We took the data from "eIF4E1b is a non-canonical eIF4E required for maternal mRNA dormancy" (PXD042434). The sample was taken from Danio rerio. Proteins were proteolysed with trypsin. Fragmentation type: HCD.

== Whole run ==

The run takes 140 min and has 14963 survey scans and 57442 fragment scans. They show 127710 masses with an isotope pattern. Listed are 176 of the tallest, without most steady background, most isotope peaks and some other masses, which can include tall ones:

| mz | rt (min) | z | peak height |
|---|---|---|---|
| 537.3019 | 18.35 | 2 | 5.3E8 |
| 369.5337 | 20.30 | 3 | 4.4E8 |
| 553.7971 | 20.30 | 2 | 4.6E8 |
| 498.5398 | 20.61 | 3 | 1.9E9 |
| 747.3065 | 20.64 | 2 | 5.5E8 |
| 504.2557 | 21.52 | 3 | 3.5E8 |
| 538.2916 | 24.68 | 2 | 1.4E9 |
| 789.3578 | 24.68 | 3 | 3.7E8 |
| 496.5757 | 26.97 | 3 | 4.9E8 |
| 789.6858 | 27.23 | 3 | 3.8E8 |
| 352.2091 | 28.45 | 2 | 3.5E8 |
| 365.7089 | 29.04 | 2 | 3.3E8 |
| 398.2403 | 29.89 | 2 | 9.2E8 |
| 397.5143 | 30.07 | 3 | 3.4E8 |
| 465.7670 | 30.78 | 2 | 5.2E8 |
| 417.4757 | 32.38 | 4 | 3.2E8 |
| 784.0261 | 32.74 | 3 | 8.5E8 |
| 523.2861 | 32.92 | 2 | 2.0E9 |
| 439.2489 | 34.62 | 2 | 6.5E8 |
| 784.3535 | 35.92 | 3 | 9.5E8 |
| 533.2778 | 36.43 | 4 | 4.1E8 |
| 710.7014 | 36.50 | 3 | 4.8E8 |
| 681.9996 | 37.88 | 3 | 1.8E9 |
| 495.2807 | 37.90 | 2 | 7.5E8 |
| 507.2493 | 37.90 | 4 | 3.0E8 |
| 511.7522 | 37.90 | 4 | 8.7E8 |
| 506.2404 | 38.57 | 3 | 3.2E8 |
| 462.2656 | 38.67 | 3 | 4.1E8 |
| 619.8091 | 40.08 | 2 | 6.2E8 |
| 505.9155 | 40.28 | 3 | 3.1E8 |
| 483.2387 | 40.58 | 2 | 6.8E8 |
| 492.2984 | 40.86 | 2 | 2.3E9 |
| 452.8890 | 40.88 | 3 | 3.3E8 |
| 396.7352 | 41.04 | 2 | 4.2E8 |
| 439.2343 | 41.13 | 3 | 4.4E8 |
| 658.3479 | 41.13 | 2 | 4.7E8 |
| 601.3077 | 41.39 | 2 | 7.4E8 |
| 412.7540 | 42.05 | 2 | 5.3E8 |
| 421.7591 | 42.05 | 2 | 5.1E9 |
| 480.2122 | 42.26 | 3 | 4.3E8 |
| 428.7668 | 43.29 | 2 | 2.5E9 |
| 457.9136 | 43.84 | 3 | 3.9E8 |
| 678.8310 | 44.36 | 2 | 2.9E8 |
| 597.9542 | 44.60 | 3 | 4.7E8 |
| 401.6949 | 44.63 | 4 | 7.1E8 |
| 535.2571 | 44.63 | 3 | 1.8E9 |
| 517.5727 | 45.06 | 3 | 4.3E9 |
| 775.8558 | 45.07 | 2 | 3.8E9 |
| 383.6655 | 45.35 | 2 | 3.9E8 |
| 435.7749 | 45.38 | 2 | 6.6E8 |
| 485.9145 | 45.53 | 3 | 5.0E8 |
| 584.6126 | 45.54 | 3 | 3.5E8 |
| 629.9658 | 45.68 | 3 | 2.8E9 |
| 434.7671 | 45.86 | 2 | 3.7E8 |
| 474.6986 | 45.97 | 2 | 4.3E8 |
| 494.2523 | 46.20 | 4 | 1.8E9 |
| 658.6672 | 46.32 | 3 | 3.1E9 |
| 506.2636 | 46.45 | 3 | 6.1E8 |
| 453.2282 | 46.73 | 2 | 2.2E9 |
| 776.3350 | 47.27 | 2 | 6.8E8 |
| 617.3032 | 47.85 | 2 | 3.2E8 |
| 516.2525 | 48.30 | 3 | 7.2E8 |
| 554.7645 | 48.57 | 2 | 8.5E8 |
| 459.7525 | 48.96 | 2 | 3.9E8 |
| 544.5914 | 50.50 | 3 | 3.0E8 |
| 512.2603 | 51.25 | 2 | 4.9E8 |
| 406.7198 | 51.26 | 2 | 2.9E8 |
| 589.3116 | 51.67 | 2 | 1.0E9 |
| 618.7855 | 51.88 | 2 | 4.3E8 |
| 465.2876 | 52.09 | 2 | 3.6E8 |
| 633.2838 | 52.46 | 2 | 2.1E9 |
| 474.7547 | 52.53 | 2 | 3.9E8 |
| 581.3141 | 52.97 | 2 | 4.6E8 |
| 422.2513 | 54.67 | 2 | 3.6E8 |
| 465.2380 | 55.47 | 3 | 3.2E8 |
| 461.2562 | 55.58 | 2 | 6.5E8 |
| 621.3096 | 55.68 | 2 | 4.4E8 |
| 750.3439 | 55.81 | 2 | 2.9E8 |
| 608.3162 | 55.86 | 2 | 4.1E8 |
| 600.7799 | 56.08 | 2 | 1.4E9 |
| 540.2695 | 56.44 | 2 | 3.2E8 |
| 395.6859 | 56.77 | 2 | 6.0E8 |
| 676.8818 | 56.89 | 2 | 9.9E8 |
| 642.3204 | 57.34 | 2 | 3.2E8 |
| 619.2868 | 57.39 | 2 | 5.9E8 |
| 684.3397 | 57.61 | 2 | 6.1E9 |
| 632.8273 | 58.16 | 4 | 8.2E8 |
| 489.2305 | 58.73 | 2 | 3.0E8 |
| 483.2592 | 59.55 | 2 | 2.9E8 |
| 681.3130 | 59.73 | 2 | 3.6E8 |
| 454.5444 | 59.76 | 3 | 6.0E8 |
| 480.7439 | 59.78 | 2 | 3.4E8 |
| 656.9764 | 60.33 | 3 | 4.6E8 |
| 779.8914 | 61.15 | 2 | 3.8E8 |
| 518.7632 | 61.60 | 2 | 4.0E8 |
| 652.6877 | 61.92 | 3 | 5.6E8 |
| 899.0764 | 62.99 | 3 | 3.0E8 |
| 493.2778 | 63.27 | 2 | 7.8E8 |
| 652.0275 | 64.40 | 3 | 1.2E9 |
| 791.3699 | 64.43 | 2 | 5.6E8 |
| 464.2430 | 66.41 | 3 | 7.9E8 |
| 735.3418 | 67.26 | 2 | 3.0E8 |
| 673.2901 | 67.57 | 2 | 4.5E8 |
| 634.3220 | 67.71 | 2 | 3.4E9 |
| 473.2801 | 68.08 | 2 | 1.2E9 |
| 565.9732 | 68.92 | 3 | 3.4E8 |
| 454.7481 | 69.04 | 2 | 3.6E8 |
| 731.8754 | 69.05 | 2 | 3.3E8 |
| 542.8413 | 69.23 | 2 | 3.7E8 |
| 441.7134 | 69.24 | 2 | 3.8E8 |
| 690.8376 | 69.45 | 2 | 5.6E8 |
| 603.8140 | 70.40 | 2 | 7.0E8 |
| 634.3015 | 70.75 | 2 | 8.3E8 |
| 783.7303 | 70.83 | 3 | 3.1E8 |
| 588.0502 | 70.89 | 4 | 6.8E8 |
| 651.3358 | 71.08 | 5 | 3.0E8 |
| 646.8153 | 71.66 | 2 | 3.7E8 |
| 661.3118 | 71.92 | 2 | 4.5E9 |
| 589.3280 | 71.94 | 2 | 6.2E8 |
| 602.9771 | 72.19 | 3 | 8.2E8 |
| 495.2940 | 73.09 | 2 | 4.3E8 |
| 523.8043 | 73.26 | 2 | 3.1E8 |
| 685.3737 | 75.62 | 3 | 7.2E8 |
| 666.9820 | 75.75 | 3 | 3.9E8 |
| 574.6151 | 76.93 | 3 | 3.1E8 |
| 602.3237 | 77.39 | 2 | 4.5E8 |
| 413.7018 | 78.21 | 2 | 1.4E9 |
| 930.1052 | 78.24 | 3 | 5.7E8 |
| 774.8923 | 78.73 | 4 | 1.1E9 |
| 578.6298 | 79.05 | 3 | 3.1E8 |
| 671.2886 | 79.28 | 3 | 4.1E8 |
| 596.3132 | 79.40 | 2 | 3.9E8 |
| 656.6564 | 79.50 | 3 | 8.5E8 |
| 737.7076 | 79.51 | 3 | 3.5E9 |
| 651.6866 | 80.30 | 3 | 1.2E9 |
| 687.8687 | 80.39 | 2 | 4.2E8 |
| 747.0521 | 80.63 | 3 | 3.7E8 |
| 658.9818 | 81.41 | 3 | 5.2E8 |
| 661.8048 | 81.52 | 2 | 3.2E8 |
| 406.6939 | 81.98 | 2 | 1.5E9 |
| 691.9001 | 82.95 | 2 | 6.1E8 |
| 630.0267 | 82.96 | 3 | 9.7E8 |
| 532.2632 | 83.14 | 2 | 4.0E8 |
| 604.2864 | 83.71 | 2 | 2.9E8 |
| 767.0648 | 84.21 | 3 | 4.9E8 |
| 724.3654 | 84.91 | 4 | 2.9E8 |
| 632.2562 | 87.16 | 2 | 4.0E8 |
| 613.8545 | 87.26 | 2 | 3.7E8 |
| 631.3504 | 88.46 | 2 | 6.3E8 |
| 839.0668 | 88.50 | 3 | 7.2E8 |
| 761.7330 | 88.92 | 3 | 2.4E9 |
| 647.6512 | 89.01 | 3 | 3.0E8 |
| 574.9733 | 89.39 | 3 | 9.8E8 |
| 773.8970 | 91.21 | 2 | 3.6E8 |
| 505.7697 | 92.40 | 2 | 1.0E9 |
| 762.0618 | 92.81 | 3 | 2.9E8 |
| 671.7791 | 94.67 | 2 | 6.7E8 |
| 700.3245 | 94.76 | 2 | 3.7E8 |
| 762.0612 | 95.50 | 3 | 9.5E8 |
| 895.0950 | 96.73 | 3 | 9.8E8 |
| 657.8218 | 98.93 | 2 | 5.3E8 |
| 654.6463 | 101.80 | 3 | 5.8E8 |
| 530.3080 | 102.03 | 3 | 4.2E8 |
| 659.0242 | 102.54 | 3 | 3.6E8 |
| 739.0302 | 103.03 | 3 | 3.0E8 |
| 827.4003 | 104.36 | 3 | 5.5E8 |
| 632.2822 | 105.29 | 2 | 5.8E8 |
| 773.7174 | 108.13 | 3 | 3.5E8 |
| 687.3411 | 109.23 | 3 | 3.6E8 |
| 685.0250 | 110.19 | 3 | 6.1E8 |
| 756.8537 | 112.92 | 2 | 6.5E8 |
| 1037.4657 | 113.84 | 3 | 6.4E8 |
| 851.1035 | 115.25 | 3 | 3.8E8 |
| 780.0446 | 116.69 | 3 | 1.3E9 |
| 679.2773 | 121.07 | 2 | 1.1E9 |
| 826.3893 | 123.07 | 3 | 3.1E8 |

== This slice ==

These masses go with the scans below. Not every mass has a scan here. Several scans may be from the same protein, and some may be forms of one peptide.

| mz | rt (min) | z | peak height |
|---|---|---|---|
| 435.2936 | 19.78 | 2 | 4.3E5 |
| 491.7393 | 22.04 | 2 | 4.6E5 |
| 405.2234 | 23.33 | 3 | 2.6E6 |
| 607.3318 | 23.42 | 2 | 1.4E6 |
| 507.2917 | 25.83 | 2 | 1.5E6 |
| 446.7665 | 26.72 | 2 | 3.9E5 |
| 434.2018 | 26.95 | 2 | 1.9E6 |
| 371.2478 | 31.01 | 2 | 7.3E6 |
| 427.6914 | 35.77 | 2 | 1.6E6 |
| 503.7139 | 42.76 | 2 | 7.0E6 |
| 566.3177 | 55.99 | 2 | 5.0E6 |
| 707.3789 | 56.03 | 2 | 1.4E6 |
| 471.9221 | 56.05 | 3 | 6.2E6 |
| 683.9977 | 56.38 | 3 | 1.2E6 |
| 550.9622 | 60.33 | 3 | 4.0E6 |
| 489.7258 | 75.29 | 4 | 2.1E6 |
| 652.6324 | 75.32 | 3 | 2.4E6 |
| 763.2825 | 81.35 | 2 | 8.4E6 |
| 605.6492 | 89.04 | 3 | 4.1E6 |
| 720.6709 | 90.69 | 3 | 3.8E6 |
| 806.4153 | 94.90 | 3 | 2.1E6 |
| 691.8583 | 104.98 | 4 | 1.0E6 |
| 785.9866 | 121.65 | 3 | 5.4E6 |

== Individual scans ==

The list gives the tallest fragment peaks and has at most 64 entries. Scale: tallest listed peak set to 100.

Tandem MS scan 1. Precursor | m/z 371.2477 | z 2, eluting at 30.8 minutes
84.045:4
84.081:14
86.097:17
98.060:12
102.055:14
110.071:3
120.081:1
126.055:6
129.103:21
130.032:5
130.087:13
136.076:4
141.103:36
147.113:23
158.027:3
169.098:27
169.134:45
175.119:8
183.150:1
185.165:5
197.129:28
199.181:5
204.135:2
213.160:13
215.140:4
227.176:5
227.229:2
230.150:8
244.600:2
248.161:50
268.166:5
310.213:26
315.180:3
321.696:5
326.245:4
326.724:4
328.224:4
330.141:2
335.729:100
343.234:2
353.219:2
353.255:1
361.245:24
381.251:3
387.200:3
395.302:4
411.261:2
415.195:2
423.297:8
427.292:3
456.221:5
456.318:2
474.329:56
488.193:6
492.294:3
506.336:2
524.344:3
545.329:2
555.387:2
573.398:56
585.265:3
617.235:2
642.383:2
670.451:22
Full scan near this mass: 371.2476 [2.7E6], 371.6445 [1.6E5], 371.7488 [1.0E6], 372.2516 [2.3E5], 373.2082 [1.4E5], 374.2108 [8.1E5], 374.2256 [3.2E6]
Explained peaks: Imm-K-NH3 84.081, Imm-L/I 86.097, y1-H2O 129.103, y1-NH3 130.087, a2 141.103, y1 147.113, b2 169.098, int. PV-CO 169.134, int. VL-CO 185.165, int. PV 197.129, int. LI-CO 199.181, int. VL 213.160, int. IT 215.140, int. LI 227.176, y2-H2O 230.150, y2 248.161, b3 268.166, int. PVL 310.213, int. VLI 326.245, y6-H2O^2 326.724, int. LIT 328.224, y6^2 335.729, y3-H2O 343.234, a4 353.255, y3 361.245, b4 381.251, int. PVLI 423.297, int. VLIT 427.292, y4-H2O 456.318, y4 474.329, int. PVLIT 524.344, y5-H2O 555.387, y5 573.398, y6 670.451
Hits:
1) APVLITK: confident
Source protein: NAD(P) transhydrogenase, mitochondrial isoform X1 (nnt, A0AC58I8H8)

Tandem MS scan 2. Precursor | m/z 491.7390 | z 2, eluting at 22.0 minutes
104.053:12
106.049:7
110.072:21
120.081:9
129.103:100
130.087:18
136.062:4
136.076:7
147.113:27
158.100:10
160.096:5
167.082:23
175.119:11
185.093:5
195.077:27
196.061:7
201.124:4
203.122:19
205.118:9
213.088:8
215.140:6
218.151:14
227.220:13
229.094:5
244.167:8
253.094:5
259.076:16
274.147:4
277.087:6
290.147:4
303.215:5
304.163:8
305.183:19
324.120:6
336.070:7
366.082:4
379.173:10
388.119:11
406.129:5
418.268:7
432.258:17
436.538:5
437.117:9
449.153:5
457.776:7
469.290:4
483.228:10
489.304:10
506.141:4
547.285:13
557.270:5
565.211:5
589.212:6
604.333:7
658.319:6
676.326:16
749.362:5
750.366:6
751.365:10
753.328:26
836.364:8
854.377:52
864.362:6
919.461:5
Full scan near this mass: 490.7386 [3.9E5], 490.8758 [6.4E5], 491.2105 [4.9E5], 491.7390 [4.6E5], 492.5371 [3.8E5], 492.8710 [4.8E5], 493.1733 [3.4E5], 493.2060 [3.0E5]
Explained peaks: y1-H2O 129.103, y1-NH3 130.087, y1 147.113, y2-NH3 201.124, y2 218.151, y3 305.183, int. C[+45.9877]DA 336.070, int. TC[+45.9877]D 366.082, y4 418.268, int. TC[+45.9877]DA 437.117, int. C[+45.9877]DAL 449.153, prec-NH3^2 483.228, y5 489.304, b5 565.211, y6 604.333, y7 753.328, b8 836.364, y8 854.377
Hits:
1) KTC[+45.9877]DALSAK: fairly confident
Source protein: NAD(P) transhydrogenase, mitochondrial isoform X1 (nnt, A0AC58I8H8)
Likely also present: EM(ox)EM(ox)ELEDERK, 3+, precursor 490.88. Ions: b2 277.087, y2 303.215, b3 406.129, y3 432.258, y4 547.285, y5 676.326

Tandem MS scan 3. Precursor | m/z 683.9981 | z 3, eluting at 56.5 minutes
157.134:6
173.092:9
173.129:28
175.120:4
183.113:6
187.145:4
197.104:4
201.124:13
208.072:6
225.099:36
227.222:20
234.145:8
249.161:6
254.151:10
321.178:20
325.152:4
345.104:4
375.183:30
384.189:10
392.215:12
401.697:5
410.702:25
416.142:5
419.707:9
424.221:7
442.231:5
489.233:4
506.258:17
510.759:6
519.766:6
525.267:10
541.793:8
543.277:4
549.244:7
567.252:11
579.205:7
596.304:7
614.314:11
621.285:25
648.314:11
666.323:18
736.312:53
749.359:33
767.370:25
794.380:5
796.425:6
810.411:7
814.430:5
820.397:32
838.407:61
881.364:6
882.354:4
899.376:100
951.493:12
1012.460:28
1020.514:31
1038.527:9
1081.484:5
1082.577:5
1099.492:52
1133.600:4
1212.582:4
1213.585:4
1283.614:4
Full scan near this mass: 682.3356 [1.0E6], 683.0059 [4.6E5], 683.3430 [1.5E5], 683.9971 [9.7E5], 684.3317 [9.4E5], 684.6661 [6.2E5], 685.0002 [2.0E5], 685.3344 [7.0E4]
Explained peaks: int. TA 173.092, int. VT-CO 173.129, int. VT-H2O 183.113, a2 197.104, int. VT 201.124, b2 225.099, y2 234.145, y3 321.178, int. DDN 345.104, b8^2 384.189, y4 392.215, b9-H2O^2 410.702, int. DDNA 416.142, b9^2 419.707, int. PGTSV 442.231, y5-NH3 489.233, y5 506.258, b11-H2O^2 510.759, b11^2 519.766, int. PGTSVT 543.277, b6-H2O 549.244, b6 567.252, y6 621.285, b7-H2O 648.314, b7 666.323, y7 736.312, b8-H2O 749.359, b8 767.370, a9 810.411, b9-H2O 820.397, b9 838.407, y8-H2O 881.364, y8-NH3 882.354, y8 899.376, b10 951.493, y9 1012.460, b11-H2O 1020.514, b11 1038.527, y10-H2O 1081.484, y10 1099.492, b12-H2O 1133.600, y11 1212.582, y11+i 1213.585, y12 1283.614
Hits:
1) SHPGTSVTAISLYDDNASSK: confident
Source protein: palmitoyl-CoA hydrolase (ppt2a.1, F1RD68)

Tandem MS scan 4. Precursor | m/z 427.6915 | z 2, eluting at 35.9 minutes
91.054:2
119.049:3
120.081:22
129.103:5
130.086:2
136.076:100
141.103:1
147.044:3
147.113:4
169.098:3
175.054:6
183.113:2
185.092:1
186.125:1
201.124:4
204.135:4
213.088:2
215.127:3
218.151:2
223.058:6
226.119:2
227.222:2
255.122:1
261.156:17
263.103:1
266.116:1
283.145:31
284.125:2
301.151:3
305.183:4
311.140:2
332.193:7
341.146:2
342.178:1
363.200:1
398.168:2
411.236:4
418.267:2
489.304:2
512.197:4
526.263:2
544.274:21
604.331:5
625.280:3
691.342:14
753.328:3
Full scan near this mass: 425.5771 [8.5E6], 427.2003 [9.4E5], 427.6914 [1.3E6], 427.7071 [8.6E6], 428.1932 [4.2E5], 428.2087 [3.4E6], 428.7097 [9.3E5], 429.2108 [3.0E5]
Compared with scan 2, this peptide measures about 128.09 Da lighter. The peaks in common include scan 2's y1, y2, y3, y4, y5, y6 and y7.
Explained peaks: y1-H2O 129.103, y1-NH3 130.086, y1 147.113, y2-NH3 201.124, y2 218.151, a2 223.058, y3 305.183, y4 418.267, y5 489.304, y6 604.331, y7 753.328
Hits:
1) TC[+45.9877]DALSAK: fairly confident
Source protein: NAD(P) transhydrogenase, mitochondrial isoform X1 (nnt, A0AC58I8H8)

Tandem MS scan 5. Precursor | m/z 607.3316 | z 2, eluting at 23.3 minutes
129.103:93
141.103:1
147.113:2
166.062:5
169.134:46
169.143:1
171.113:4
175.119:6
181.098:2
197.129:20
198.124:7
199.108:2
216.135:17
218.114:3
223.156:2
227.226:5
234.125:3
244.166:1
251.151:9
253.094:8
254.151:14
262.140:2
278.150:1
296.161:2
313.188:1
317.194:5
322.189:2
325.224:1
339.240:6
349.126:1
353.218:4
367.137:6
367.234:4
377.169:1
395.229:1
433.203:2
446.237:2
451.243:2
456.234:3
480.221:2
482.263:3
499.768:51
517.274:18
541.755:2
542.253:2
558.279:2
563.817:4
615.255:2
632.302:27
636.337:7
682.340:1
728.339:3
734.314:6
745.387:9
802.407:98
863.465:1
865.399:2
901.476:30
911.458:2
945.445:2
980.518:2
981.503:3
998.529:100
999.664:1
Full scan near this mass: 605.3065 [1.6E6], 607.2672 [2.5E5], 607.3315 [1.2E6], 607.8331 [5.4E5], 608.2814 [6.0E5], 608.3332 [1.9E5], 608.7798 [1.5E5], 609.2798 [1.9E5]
Explained peaks: int. PV-CO 169.134, int. GI 171.113, y1 175.119, int. PV 197.129, b2-H2O 198.124, b2-NH3 199.108, b2 216.135, int. PVG 254.151, b3-NH3 296.161, b3 313.188, y3 317.194, int. KPV 325.224, int. PVGI 367.234, b4-NH3 395.229, y4 446.237, y9^2 451.243, int. PVGID 482.263, y10^2 499.768, y5 517.274, y11^2 563.817, y6 632.302, y7 745.387, y8 802.407, y9 901.476, y10-H2O 980.518, y10-NH3 981.503, y10 998.529
Hits:
1) SKPVGIDAEAAR: confident
Source protein: FXYD domain containing ion transport regulator 6 like isoform X1 (fxyd6l, A0AC58HH25)

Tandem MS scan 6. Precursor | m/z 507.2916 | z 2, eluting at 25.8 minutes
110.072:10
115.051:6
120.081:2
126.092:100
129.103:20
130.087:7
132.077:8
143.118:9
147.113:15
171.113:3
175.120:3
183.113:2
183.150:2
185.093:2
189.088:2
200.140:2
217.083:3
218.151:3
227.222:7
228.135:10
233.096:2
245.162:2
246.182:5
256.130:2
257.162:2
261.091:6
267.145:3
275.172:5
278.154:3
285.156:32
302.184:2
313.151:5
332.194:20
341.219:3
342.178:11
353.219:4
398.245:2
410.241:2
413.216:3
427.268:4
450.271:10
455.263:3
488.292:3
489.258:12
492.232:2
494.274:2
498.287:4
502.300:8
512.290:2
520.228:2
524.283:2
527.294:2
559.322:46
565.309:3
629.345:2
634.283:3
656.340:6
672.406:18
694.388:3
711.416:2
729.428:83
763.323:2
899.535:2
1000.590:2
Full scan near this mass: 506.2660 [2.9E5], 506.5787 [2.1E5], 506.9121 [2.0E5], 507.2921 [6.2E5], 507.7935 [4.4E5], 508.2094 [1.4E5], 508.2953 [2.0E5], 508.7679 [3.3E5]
Explained peaks: b2 115.051, y1-H2O 129.103, y1-NH3 130.087, int. VA-CO 143.118, y1 147.113, int. VA 171.113, y2-H2O 200.140, y2 218.151, int. GVA 228.135, a4 257.162, b4-H2O 267.145, b4 285.156, int. VAGL 341.219, b5 342.178, a6 427.268, y11^2 450.271, b6 455.263, prec-H2O^2 498.287, y7 559.322, y8 672.406, y9 729.428, y11 899.535
Hits:
1) GGVAGLAAAGAAK: confident
Source protein: a variant or close relative of NAD(P) transhydrogenase, mitochondrial isoform X1 (nnt, A0AC58I8H8)

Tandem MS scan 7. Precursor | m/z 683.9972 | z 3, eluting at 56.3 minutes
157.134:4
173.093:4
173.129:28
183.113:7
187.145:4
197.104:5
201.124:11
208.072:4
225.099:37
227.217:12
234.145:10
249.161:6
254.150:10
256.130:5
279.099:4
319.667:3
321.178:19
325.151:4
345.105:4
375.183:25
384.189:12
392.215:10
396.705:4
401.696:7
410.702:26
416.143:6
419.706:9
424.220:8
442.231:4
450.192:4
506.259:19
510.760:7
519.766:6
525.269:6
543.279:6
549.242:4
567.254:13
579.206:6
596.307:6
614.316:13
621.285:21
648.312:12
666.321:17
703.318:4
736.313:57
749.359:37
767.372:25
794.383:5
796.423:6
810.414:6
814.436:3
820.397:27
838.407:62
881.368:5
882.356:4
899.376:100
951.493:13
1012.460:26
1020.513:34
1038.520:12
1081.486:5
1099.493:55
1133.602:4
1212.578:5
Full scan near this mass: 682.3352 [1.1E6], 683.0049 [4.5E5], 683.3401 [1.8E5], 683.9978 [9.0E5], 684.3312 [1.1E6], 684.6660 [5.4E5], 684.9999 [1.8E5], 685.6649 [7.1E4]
The same precursor as scan 3 and at about the same time. Recurring here: that scan's y4, y5, y6, y7, y8, y9, y10 and y11.
Explained peaks: int. TA 173.093, int. VT-CO 173.129, int. VT-H2O 183.113, a2 197.104, int. VT 201.124, b2 225.099, y2 234.145, int. PGT 256.130, int. YD 279.099, y3 321.178, int. DDN 345.105, b8^2 384.189, y4 392.215, b9-H2O^2 410.702, int. DDNA 416.143, b9^2 419.706, int. PGTSV 442.231, y8^2 450.192, y5 506.259, b11-H2O^2 510.760, b11^2 519.766, int. PGTSVT 543.279, b6-H2O 549.242, b6 567.254, y6 621.285, b7-H2O 648.312, b7 666.321, y7 736.313, b8-H2O 749.359, b8 767.372, a9 810.414, b9-H2O 820.397, b9 838.407, y8-H2O 881.368, y8-NH3 882.356, y8 899.376, b10 951.493, y9 1012.460, b11-H2O 1020.513, b11 1038.520, y10-H2O 1081.486, y10 1099.493, b12-H2O 1133.602, y11 1212.578
Hits:
1) SHPGTSVTAISLYDDNASSK: confident
Source protein: palmitoyl-CoA hydrolase (ppt2a.1, F1RD68)

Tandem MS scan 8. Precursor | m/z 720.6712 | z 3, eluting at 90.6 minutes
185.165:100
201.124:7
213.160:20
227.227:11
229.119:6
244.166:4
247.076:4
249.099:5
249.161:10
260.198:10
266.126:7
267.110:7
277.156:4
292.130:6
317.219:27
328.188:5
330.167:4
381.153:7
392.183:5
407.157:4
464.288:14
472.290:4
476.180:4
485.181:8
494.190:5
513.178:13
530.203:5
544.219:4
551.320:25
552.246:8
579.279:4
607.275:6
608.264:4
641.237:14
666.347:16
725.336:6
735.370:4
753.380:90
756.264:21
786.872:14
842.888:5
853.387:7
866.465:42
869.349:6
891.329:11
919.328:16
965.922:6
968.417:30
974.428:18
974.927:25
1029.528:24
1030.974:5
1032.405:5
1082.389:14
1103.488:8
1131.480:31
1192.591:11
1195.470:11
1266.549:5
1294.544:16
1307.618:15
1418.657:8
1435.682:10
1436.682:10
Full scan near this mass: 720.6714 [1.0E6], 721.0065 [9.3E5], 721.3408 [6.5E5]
Explained peaks: a2 185.165, int. IS 201.124, b2 213.160, int. ID 229.119, int. DM 247.076, int. EH-H2O 249.099, int. YI-CO 249.161, y2 260.198, int. HQ 266.126, int. EH 267.110, int. YI 277.156, int. SFG 292.130, y3 317.219, b3 328.188, int. HQD 381.153, int. QDY 407.157, y4 464.288, int. DMEH 513.178, int. HQDY 544.219, y5 551.320, y6 666.347, b6 725.336, y7-H2O 735.370, y7 753.380, y13^2 786.872, y14-NH3^2 842.888, b7 853.387, y8 866.465, y16-NH3^2 965.922, b8 968.417, y16^2 974.428, y16^2+i 974.927, y9 1029.528, y17^2 1030.974, a9 1103.488, b9 1131.480, y10 1192.591, a10 1266.549, b10 1294.544, y11 1307.618, y12-NH3 1418.657, y12 1435.682, y12+i 1436.682
Hits:
1) VIDMEHQDYYISDSFGLK: confident
Source protein: palmitoyl-CoA hydrolase (ppt2a.1, F1RD68)

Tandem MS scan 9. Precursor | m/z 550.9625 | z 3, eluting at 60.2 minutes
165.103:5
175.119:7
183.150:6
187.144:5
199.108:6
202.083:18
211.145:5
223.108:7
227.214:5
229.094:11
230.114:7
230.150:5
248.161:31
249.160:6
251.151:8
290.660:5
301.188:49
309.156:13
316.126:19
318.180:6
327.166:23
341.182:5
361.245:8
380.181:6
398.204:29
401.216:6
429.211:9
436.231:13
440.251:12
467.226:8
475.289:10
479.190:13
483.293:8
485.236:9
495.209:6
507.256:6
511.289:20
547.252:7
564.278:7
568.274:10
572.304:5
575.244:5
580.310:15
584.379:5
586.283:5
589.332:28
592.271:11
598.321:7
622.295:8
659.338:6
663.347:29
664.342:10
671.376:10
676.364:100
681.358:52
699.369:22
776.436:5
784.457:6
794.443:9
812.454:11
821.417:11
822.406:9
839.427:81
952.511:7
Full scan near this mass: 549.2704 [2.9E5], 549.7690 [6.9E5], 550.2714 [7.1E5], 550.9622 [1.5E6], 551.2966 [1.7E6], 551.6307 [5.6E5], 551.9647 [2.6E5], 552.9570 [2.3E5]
Explained peaks: a2 183.150, int. PT 199.108, int. SN 202.083, b2 211.145, int. NN 229.094, int. TQ 230.114, y2-H2O 230.150, y2 248.161, int. PTQ-H2O 309.156, int. SNN 316.126, int. PTQ 327.166, y3 361.245, int. PTQA 398.204, int. SNNI 429.211, b4 440.251, y4 475.289, int. YSNN 479.190, a5 483.293, int. PTQAS 485.236, b5 511.289, y5-NH3 572.304, b6-H2O 580.310, int. PTQAST 586.283, y5 589.332, b6 598.321, y6-NH3 659.338, a7 671.376, y6 676.364, b7-H2O 681.358, b7 699.369, a8 784.457, b8-H2O 794.443, b8 812.454, y7-H2O 821.417, y7-NH3 822.406, y7 839.427, y8 952.511
Hits:
1) LPTQASTLYSNNITK: confident
Source protein: NAD(P) transhydrogenase, mitochondrial isoform X1 (nnt, A0AC58I8H8)

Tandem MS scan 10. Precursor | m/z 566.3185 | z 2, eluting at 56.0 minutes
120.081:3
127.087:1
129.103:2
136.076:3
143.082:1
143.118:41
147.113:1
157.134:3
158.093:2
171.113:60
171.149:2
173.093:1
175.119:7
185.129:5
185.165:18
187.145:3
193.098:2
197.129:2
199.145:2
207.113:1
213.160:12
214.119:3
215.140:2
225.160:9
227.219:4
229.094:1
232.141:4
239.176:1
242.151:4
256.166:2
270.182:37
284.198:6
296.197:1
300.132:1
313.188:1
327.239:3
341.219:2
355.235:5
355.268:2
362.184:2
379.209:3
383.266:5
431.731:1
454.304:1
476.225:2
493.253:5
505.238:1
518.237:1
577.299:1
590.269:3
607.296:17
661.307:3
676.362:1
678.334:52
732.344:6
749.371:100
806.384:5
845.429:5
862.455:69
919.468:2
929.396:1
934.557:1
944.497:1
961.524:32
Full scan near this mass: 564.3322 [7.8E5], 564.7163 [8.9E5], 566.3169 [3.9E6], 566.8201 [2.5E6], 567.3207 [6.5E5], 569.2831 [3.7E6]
Explained peaks: Imm-F 120.081, int. AA 143.082, a2 143.118, int. LA-CO 157.134, y1-NH3 158.093, b2 171.113, int. VV-CO 171.149, y1 175.119, int. LA 185.129, int. VL-CO 185.165, int. VV 199.145, int. VL 213.160, int. NN 229.094, y2 232.141, int. LAA 256.166, b3 270.182, int. VLA 284.198, int. ANN 300.132, int. VLAA 355.235, a4 355.268, y3-NH3 362.184, y3 379.209, b4 383.266, y8^2 431.731, b5 454.304, y4-NH3 476.225, y4 493.253, y5-NH3 590.269, y5 607.296, y6-NH3 661.307, y6 678.334, y7-NH3 732.344, y7 749.371, y8-NH3 845.429, y8 862.455, y9-NH3 944.497, y9 961.524
Hits:
1) AVVLAANNFGR: confident
Source protein: NAD(P) transhydrogenase, mitochondrial isoform X1 (nnt, A0AC58I8H8)

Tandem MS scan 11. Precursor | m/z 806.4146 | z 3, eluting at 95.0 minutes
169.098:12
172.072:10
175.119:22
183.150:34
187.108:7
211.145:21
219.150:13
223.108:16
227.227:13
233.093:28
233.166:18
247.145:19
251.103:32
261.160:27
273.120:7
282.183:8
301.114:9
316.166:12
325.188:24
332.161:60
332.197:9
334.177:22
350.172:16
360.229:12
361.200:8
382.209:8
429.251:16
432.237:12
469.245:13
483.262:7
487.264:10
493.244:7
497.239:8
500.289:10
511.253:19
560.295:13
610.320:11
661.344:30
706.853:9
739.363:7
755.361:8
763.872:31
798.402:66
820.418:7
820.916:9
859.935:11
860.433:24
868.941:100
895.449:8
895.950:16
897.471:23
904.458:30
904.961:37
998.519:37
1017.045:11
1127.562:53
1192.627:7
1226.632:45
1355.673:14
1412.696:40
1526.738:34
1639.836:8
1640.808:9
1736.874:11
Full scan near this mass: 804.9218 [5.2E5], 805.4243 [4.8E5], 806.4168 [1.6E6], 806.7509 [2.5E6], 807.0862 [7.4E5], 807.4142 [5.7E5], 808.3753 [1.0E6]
Explained peaks: int. AP 169.098, int. NG 172.072, y1 175.119, int. PL-CO 183.150, int. SV 187.108, int. PL 211.145, int. VF-CO 219.150, a2 223.108, b2-H2O 233.093, int. FL-CO 233.166, int. VF 247.145, b2 251.103, int. FL 261.160, int. LAP 282.183, int. NGE 301.114, int. SVF-H2O 316.166, int. PLN 325.188, b3-H2O 332.161, int. FLA 332.197, int. SVF 334.177, b3 350.172, int. VFL 360.229, y2 361.200, int. PLNG 382.209, int. FLAP 429.251, y3 432.237, a4 469.245, b4 497.239, int. PLNGE 511.253, y4 560.295, b5 610.320, y5 661.344, y12^2 706.853, y13-NH3^2 755.361, y13^2 763.872, y6 798.402, y14^2 820.418, y14^2+i 820.916, y15-H2O^2 859.935, y15-NH3^2 860.433, y15^2 868.941, y16-H2O^2 895.449, y16-NH3^2 895.950, y7 897.471, y16^2 904.458, y16^2+i 904.961, y8 998.519, y9 1127.562, y10 1226.632, y11 1355.673, y12 1412.696, y13 1526.738, y14 1639.836, y15 1736.874
Hits:
1) YSVFLAPLNGEVETVHTQAWR: confident
Source protein: palmitoyl-CoA hydrolase (ppt2a.1, F1RD68)

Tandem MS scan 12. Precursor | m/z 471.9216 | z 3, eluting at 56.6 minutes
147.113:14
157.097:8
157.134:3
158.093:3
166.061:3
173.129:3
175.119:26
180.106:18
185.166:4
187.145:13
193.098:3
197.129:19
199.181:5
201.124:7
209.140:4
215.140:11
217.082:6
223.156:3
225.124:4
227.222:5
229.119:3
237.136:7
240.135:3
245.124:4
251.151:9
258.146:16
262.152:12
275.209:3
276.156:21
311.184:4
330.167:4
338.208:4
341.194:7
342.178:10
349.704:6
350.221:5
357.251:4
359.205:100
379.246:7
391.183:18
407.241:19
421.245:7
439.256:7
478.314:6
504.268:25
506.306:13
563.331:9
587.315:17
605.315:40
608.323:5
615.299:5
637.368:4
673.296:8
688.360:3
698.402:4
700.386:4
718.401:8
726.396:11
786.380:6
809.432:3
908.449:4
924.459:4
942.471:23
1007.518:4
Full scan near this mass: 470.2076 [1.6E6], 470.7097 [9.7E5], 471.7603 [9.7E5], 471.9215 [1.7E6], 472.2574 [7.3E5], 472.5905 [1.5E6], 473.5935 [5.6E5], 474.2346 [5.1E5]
Explained peaks: b2 157.097, y1-NH3 158.093, y1 175.119, y3^2 180.106, int. DI-CO 201.124, int. HV-CO 209.140, int. TD 217.082, int. IH-CO 223.156, int. DI 229.119, int. HV 237.136, y2-NH3 245.124, int. IH 251.151, y2 262.152, int. TDI 330.167, y3-H2O 341.194, y3-NH3 342.178, int. VIH 350.221, y3 359.205, a4 379.246, b4 407.241, a5 478.314, y9^2 504.268, b5 506.306, b6 563.331, y5 587.315, y6 688.360, a7 698.402, b7 726.396, b8-H2O 809.432, y8 908.449, b9-H2O 924.459, b9 942.471, y9 1007.518
Hits:
1) GVIHVGYTDIPSR: confident
Source protein: NAD(P) transhydrogenase, mitochondrial isoform X1 (nnt, A0AC58I8H8)

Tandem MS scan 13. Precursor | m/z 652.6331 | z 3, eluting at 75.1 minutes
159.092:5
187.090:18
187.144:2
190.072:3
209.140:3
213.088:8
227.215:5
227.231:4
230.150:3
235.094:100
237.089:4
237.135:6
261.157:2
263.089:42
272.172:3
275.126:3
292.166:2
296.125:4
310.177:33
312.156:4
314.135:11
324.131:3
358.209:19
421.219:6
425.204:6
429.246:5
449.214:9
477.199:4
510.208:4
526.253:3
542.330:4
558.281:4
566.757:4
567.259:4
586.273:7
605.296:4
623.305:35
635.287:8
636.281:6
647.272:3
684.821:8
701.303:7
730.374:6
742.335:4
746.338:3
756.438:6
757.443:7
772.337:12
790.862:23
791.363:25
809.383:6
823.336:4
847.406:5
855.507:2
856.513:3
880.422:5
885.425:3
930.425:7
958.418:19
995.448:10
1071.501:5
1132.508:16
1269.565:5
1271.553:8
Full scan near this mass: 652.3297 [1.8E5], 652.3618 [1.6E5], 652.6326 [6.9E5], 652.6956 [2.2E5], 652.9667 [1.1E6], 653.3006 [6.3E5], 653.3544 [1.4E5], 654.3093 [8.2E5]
Explained peaks: Imm-W 159.092, int. VH-CO 209.140, int. PD 213.088, a2 235.094, int. VH 237.135, b2 263.089, int. HH 275.126, y2-H2O 292.166, int. PTD-H2O 296.125, y2 310.177, y5^2 312.156, int. PTD 314.135, int. HDA 324.131, y3 425.204, int. PDVH 449.214, int. PTDY 477.199, int. HDAW 510.208, y4 526.253, y9^2 566.757, y9^2+i 567.259, int. PDVHH 586.273, y5-H2O 605.296, y5 623.305, y10^2 635.287, y11^2 684.821, int. PDVHHD 701.303, y12^2 742.335, y13^2 790.862, y13^2+i 791.363, y6 809.383, y14^2 847.406, y7 880.422, y8 995.448, y9 1132.508, y10 1269.565
Hits:
1) C[+45.9877]IIPDVHHDAWPTDYK: fairly confident
Source protein: palmitoyl-CoA hydrolase (ppt2a.1, F1RD68)

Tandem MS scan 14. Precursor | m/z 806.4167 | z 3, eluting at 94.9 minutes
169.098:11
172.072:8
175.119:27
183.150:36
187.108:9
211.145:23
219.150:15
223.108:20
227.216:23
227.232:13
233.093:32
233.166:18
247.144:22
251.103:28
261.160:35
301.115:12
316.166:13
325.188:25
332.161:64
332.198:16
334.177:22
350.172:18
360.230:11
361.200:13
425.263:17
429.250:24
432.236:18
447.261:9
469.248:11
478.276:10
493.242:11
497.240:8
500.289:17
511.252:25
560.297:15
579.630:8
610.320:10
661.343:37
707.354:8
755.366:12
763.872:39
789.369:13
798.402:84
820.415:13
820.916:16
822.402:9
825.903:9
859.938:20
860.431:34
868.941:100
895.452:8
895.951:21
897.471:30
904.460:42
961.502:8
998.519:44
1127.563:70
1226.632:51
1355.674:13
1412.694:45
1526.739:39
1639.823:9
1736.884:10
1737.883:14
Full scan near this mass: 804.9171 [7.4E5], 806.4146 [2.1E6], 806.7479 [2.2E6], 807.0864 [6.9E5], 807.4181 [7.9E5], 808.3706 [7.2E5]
The same precursor as scan 11 and at about the same time. Recurring here: that scan's y12, y13, y13^2, y14, y14^2, y15, y15^2 and y16^2.
Explained peaks: int. AP 169.098, int. NG 172.072, y1 175.119, int. PL-CO 183.150, int. SV 187.108, int. PL 211.145, int. VF-CO 219.150, a2 223.108, b2-H2O 233.093, int. FL-CO 233.166, int. VF 247.144, b2 251.103, int. FL 261.160, int. NGE 301.115, int. SVF-H2O 316.166, int. PLN 325.188, b3-H2O 332.161, int. FLA 332.198, int. SVF 334.177, b3 350.172, int. VFL 360.230, y2 361.200, int. FLAP 429.250, y3 432.236, int. SVFL 447.261, a4 469.248, b4 497.240, int. PLNGE 511.252, y4 560.297, b5 610.320, y5 661.343, y13-NH3^2 755.366, y13^2 763.872, y6 798.402, y14^2 820.415, y14^2+i 820.916, y15-H2O^2 859.938, y15-NH3^2 860.431, y15^2 868.941, y16-H2O^2 895.452, y16-NH3^2 895.951, y7 897.471, y16^2 904.460, y8 998.519, y9 1127.563, y10 1226.632, y11 1355.674, y12 1412.694, y13 1526.739, y14 1639.823, y15 1736.884, y15+i 1737.883
Hits:
1) YSVFLAPLNGEVETVHTQAWR: confident
Source protein: palmitoyl-CoA hydrolase (ppt2a.1, F1RD68)

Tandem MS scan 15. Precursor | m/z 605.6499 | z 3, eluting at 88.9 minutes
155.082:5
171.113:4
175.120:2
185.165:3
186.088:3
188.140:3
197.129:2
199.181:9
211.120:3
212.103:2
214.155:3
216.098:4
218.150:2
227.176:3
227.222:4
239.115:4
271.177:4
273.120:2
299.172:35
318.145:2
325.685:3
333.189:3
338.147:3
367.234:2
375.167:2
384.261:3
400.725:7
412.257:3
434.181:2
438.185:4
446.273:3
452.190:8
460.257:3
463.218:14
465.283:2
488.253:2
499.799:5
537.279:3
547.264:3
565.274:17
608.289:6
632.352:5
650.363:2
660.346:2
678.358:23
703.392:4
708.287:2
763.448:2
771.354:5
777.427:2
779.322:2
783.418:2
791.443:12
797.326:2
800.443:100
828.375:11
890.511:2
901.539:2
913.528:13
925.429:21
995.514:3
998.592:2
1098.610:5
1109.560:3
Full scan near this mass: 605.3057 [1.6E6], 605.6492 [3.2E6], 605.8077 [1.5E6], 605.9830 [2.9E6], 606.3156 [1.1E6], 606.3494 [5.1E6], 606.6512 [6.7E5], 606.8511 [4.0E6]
Explained peaks: y2 218.150, y3-H2O 271.177, int. PGY 318.145, b3 338.147, int. IVPG 367.234, int. PGYG 375.167, b4-H2O 434.181, y4 438.185, b4 452.190, y9^2 463.218, int. PGYGL 488.253, a5 537.279, b5-H2O 547.264, b5 565.274, y6 608.289, a6 650.363, b6-H2O 660.346, b6 678.358, a7 763.448, y7 771.354, b7 791.443, y8 828.375, b8 890.511, y9 925.429
Hits:
1) EAHNIIIVPGYGLC[+45.9877]AAK: fairly confident
Source protein: NAD(P) transhydrogenase, mitochondrial isoform X1 (nnt, A0AC58I8H8)
Likely also present: LGQLPAWLGTR, 2+, precursor 606.35. Ions: b2 171.113, y1 175.120, b3 299.172, y3 333.189, b4 412.257, y4 446.273, y5 632.352, y6 703.392, y7 800.443, y8 913.528, y10 1098.610

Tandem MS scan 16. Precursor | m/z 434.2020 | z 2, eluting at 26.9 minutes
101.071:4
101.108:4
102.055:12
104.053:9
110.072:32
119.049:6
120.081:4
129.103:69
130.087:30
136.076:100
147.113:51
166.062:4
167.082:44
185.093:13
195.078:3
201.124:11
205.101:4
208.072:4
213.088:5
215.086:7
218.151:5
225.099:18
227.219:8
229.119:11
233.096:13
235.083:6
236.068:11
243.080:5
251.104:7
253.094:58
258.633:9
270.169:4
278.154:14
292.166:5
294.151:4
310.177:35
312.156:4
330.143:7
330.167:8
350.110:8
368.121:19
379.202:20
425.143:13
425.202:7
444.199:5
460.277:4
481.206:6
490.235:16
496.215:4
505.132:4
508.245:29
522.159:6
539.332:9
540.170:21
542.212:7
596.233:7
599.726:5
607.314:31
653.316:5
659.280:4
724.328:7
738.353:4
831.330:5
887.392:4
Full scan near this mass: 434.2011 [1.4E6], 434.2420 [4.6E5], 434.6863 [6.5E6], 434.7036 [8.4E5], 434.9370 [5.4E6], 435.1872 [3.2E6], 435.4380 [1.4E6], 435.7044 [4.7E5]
Explained peaks: Imm-K 101.108, a1 102.055, Imm-M 104.053, y1-H2O 129.103, y1-NH3 130.087, y1 147.113, a2 233.096, b2-H2O 243.080, y2 278.154, int. VET-H2O 312.156, int. VET 330.167, y3 379.202, y4-H2O 490.235, y4 508.245, y5 607.314, y6 738.353
Hits:
1) EMVETMK: confident
Source protein: NAD(P) transhydrogenase, mitochondrial isoform X1 (nnt, A0AC58I8H8)

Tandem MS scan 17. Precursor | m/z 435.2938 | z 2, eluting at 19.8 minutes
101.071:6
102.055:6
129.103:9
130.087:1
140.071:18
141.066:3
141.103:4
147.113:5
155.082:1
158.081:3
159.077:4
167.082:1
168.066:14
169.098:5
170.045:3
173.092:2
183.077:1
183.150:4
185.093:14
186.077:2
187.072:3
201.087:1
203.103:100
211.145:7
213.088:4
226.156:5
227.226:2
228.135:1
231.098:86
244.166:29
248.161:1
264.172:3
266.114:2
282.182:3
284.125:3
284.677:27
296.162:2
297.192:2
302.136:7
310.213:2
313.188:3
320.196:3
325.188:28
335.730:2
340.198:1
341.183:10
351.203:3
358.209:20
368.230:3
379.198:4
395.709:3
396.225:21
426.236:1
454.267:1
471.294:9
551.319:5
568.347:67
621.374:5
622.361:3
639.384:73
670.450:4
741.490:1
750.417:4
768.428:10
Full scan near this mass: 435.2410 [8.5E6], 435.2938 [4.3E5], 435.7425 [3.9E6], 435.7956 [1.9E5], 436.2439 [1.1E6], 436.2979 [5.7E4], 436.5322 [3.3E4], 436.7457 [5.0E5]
Relative to scan 1, the neutral mass is about 128.09 Da heavier. Recurring here: scan 1's y1, y2, y6 and y6^2. Shifted by that mass: that scan's b2 to 297.192 (b3 here).
Explained peaks: y1-H2O 129.103, y1-NH3 130.087, y1 147.113, y2 248.161, b3 297.192, y6^2 335.730, y6 670.450, y7 741.490
Hits:
1) KAPVLITK: fairly confident
Source protein: NAD(P) transhydrogenase, mitochondrial isoform X1 (nnt, A0AC58I8H8)

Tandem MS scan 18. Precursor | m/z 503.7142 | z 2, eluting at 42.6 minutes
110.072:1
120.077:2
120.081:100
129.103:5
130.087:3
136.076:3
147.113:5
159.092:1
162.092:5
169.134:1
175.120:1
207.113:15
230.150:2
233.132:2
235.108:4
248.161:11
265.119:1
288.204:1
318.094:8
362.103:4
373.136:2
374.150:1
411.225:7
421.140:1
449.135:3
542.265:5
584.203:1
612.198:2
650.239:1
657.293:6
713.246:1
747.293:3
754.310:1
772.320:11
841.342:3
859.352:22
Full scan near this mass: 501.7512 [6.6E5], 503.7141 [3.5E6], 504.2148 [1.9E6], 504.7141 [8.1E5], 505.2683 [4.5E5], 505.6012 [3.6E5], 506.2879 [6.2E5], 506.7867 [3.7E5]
Explained peaks: Imm-F 120.081, y1-H2O 129.103, y1-NH3 130.087, Imm-Y 136.076, y1 147.113, a2 207.113, y2-H2O 230.150, b2 235.108, y2 248.161, int. YT 265.119, int. SDD 318.094, int. DDM 362.103, y3 411.225, int. SDDM 449.135, y4 542.265, y5 657.293, y6-H2O 754.310, y6 772.320, y7-H2O 841.342, y7 859.352
Hits:
1) FSDDMYTK: confident
Source protein: NAD(P) transhydrogenase, mitochondrial isoform X1 (nnt, A0AC58I8H8)

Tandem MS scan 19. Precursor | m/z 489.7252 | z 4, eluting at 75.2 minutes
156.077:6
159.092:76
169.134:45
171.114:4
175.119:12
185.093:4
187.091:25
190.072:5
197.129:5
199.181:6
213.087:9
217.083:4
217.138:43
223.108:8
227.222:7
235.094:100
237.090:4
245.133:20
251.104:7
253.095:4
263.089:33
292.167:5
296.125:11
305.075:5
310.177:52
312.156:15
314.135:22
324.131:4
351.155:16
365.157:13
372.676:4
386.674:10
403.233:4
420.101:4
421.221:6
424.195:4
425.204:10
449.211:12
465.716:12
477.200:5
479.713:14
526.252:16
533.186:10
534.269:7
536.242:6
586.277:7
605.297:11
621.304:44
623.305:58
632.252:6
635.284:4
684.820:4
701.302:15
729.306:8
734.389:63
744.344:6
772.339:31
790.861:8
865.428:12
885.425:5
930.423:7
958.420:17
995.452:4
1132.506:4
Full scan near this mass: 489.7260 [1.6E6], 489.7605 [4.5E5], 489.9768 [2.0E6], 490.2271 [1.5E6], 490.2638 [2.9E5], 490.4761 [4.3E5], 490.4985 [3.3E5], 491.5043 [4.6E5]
The same neutral mass as scan 13, in a different charge state and at about the same time. Recurring here: that scan's y4, y5, y5^2, y8, y9, y10^2, y11^2 and y13^2.
Explained peaks: Imm-W 159.092, a2 235.094, b2 263.089, y2-H2O 292.167, int. PTD-H2O 296.125, y2 310.177, y5^2 312.156, int. PTD 314.135, int. HDA 324.131, y3 425.204, int. PTDY 477.200, y4 526.252, int. PDVHH 586.277, y5-H2O 605.297, y5 623.305, y10^2 635.284, y11^2 684.820, int. PDVHHD 701.302, y13^2 790.861, y8 995.452, y9 1132.506
Hits:
1) C[+45.9877]IIPDVHHDAWPTDYK: fairly confident
Source protein: palmitoyl-CoA hydrolase (ppt2a.1, F1RD68)
Likely also present: LMISMLDR, 2+, precursor 489.76. Ions: y1 175.119, b2 245.133, y3 403.233, y4 534.269, y5 621.304, y6 734.389, y7 865.428

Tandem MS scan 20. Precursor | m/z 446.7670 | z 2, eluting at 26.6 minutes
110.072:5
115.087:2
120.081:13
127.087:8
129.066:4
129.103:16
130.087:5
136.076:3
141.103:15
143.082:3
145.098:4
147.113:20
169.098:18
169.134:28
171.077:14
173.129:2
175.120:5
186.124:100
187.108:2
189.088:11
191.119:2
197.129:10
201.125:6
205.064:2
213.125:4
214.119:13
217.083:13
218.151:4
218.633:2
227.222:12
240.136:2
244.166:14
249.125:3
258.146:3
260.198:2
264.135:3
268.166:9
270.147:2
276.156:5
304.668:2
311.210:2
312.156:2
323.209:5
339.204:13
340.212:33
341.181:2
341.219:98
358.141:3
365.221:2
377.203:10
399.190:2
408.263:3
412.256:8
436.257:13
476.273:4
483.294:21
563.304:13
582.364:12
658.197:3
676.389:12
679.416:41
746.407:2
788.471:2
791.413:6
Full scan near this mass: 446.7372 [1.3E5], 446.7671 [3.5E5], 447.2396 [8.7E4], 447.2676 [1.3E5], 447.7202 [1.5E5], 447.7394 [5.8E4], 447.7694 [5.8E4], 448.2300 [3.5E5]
Explained peaks: int. AA-CO 115.087, y1-H2O 129.103, y1-NH3 130.087, int. AP-CO 141.103, int. AA 143.082, y1 147.113, int. AP 169.098, int. VP-CO 169.134, a2 186.124, int. VP 197.129, b2 214.119, int. AAP 240.136, y2 244.166, int. PVA 268.166, y3-H2O 323.209, int. PVAA 339.204, y7^2 340.212, y3 341.219, y4 412.256, int. PVAAP 436.257, y5 483.294, y6 582.364, y7 679.416
Hits:
1) NVPVAAPPK: confident
Source protein: NAD(P) transhydrogenase, mitochondrial isoform X1 (nnt, A0AC58I8H8)

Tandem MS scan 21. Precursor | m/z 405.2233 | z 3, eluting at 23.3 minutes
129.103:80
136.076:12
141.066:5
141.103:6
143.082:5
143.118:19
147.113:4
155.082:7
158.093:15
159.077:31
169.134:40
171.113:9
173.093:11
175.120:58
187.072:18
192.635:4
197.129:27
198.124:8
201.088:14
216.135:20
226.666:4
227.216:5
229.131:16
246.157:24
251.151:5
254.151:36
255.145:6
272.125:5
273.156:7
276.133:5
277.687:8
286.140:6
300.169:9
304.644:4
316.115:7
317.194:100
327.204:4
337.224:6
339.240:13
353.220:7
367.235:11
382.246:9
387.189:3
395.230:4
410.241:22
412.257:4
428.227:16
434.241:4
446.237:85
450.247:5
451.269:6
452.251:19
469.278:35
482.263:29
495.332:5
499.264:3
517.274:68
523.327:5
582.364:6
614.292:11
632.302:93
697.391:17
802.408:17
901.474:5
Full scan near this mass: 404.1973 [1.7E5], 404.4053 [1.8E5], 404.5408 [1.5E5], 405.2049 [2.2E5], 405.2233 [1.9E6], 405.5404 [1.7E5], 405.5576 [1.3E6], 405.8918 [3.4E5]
Same neutral mass as scan 5, in a different charge state and at about the same time. Recurring here: scan 5's b2, y1, y3, y4, y5, y6, y8 and y9.
Explained peaks: int. AA 143.082, int. GI-CO 143.118, y1-NH3 158.093, int. DA-CO 159.077, int. PV-CO 169.134, int. GI 171.113, int. AE-CO 173.093, y1 175.120, int. DA 187.072, int. PV 197.129, b2-H2O 198.124, int. AE 201.088, b2 216.135, y2-NH3 229.131, y2 246.157, int. PVG 254.151, int. AEA 272.125, int. GID 286.140, y3-NH3 300.169, int. DAE 316.115, y3 317.194, int. PVGI 367.235, int. KPVG 382.246, b4-NH3 395.230, b4 412.257, y4-H2O 428.227, y4 446.237, b5-H2O 451.269, b5-NH3 452.251, b5 469.278, int. PVGID 482.263, y5-H2O 499.264, y5 517.274, b6 582.364, y6-H2O 614.292, y6 632.302, b7 697.391, y8 802.408, y9 901.474
Hits:
1) SKPVGIDAEAAR: fairly confident
Source protein: FXYD domain containing ion transport regulator 6 like isoform X1 (fxyd6l, A0AC58HH25)

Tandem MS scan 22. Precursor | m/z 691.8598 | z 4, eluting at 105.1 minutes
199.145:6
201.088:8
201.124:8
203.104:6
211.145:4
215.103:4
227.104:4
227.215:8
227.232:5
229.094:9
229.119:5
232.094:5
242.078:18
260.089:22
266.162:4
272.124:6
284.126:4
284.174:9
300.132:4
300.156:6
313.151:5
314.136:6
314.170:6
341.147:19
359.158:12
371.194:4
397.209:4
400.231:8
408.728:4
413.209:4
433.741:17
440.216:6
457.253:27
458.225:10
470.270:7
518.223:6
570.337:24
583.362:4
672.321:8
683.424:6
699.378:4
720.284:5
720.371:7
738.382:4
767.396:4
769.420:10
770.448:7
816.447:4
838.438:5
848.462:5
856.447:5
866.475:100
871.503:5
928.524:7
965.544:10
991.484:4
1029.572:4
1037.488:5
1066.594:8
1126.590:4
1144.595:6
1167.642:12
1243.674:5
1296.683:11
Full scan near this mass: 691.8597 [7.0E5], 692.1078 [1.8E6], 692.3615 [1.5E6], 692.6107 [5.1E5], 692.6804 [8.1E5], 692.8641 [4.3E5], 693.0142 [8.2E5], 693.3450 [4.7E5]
Explained peaks: int. VV 199.145, int. AE 201.088, int. TV 201.124, int. TT 203.104, int. VD 215.103, int. GGN 229.094, int. DL 229.119, a3 232.094, b3-H2O 242.078, b3 260.089, y2-H2O 266.162, int. AAE 272.124, int. PGE 284.126, y2 284.174, int. AGGN 300.132, int. DLA 300.156, int. VVD 314.170, b4-H2O 341.147, b4 359.158, int. DLAA 371.194, int. PGEL 397.209, y8^2 433.741, b5-H2O 440.216, b5 458.225, y4 470.270, y5 583.362, b7 672.321, b8-H2O 767.396, y7 769.420, b9-H2O 838.438, y8-H2O 848.462, b9 856.447, y8 866.475, y9 965.544, y10 1066.594, y11 1167.642, y12 1296.683
Hits:
1) DGSVVVDLAAEAGGNIETTVPGELSVHK: confident
Source protein: NAD(P) transhydrogenase, mitochondrial isoform X1 (nnt, A0AC58I8H8)

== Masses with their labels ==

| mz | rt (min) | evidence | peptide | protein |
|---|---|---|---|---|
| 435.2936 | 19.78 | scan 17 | KAPVLITK | nnt |
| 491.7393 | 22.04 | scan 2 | KTC[+45.9877]DALSAK | nnt |
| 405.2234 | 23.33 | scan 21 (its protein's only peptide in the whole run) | SKPVGIDAEAAR | fxyd6l (rests on one peptide) |
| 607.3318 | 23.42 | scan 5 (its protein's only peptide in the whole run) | SKPVGIDAEAAR | fxyd6l (rests on one peptide) |
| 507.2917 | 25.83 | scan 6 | GGVAGLAAAGAAK | a variant or close relative of nnt |
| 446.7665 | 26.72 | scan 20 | NVPVAAPPK | nnt |
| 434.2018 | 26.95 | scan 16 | EMVETMK | nnt |
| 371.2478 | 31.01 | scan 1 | APVLITK | nnt |
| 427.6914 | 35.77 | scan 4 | TC[+45.9877]DALSAK | nnt |
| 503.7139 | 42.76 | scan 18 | FSDDMYTK | nnt |
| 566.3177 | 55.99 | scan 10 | AVVLAANNFGR | nnt |
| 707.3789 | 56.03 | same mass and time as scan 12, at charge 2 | GVIHVGYTDIPSR | nnt |
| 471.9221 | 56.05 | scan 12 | GVIHVGYTDIPSR | nnt |
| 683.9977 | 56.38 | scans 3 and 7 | SHPGTSVTAISLYDDNASSK | ppt2a.1 |
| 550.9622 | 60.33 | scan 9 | LPTQASTLYSNNITK | nnt |
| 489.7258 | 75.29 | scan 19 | C[+45.9877]IIPDVHHDAWPTDYK | ppt2a.1 |
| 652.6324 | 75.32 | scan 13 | C[+45.9877]IIPDVHHDAWPTDYK | ppt2a.1 |
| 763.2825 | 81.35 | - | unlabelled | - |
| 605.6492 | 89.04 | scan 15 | EAHNIIIVPGYGLC[+45.9877]AAK | nnt |
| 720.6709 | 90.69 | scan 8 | VIDMEHQDYYISDSFGLK | ppt2a.1 |
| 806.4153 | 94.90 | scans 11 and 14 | YSVFLAPLNGEVETVHTQAWR | ppt2a.1 |
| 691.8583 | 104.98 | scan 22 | DGSVVVDLAAEAGGNIETTVPGELSVHK | nnt |
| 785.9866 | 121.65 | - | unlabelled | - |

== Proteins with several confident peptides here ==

- Scans 1, 2, 4, 6, 9, 10, 12, 15, 16, 17, 18, 20 and 22: 13 peptides of NAD(P) transhydrogenase, mitochondrial isoform X1 (nnt, A0AC58I8H8) or of its close relatives.
- Scans 3, 7, 8, 11, 13, 14 and 19: 4 peptides of palmitoyl-CoA hydrolase (ppt2a.1, F1RD68). These scans cover residues 51-70, 180-200, 237-254 and 265-280 of its 291 residues.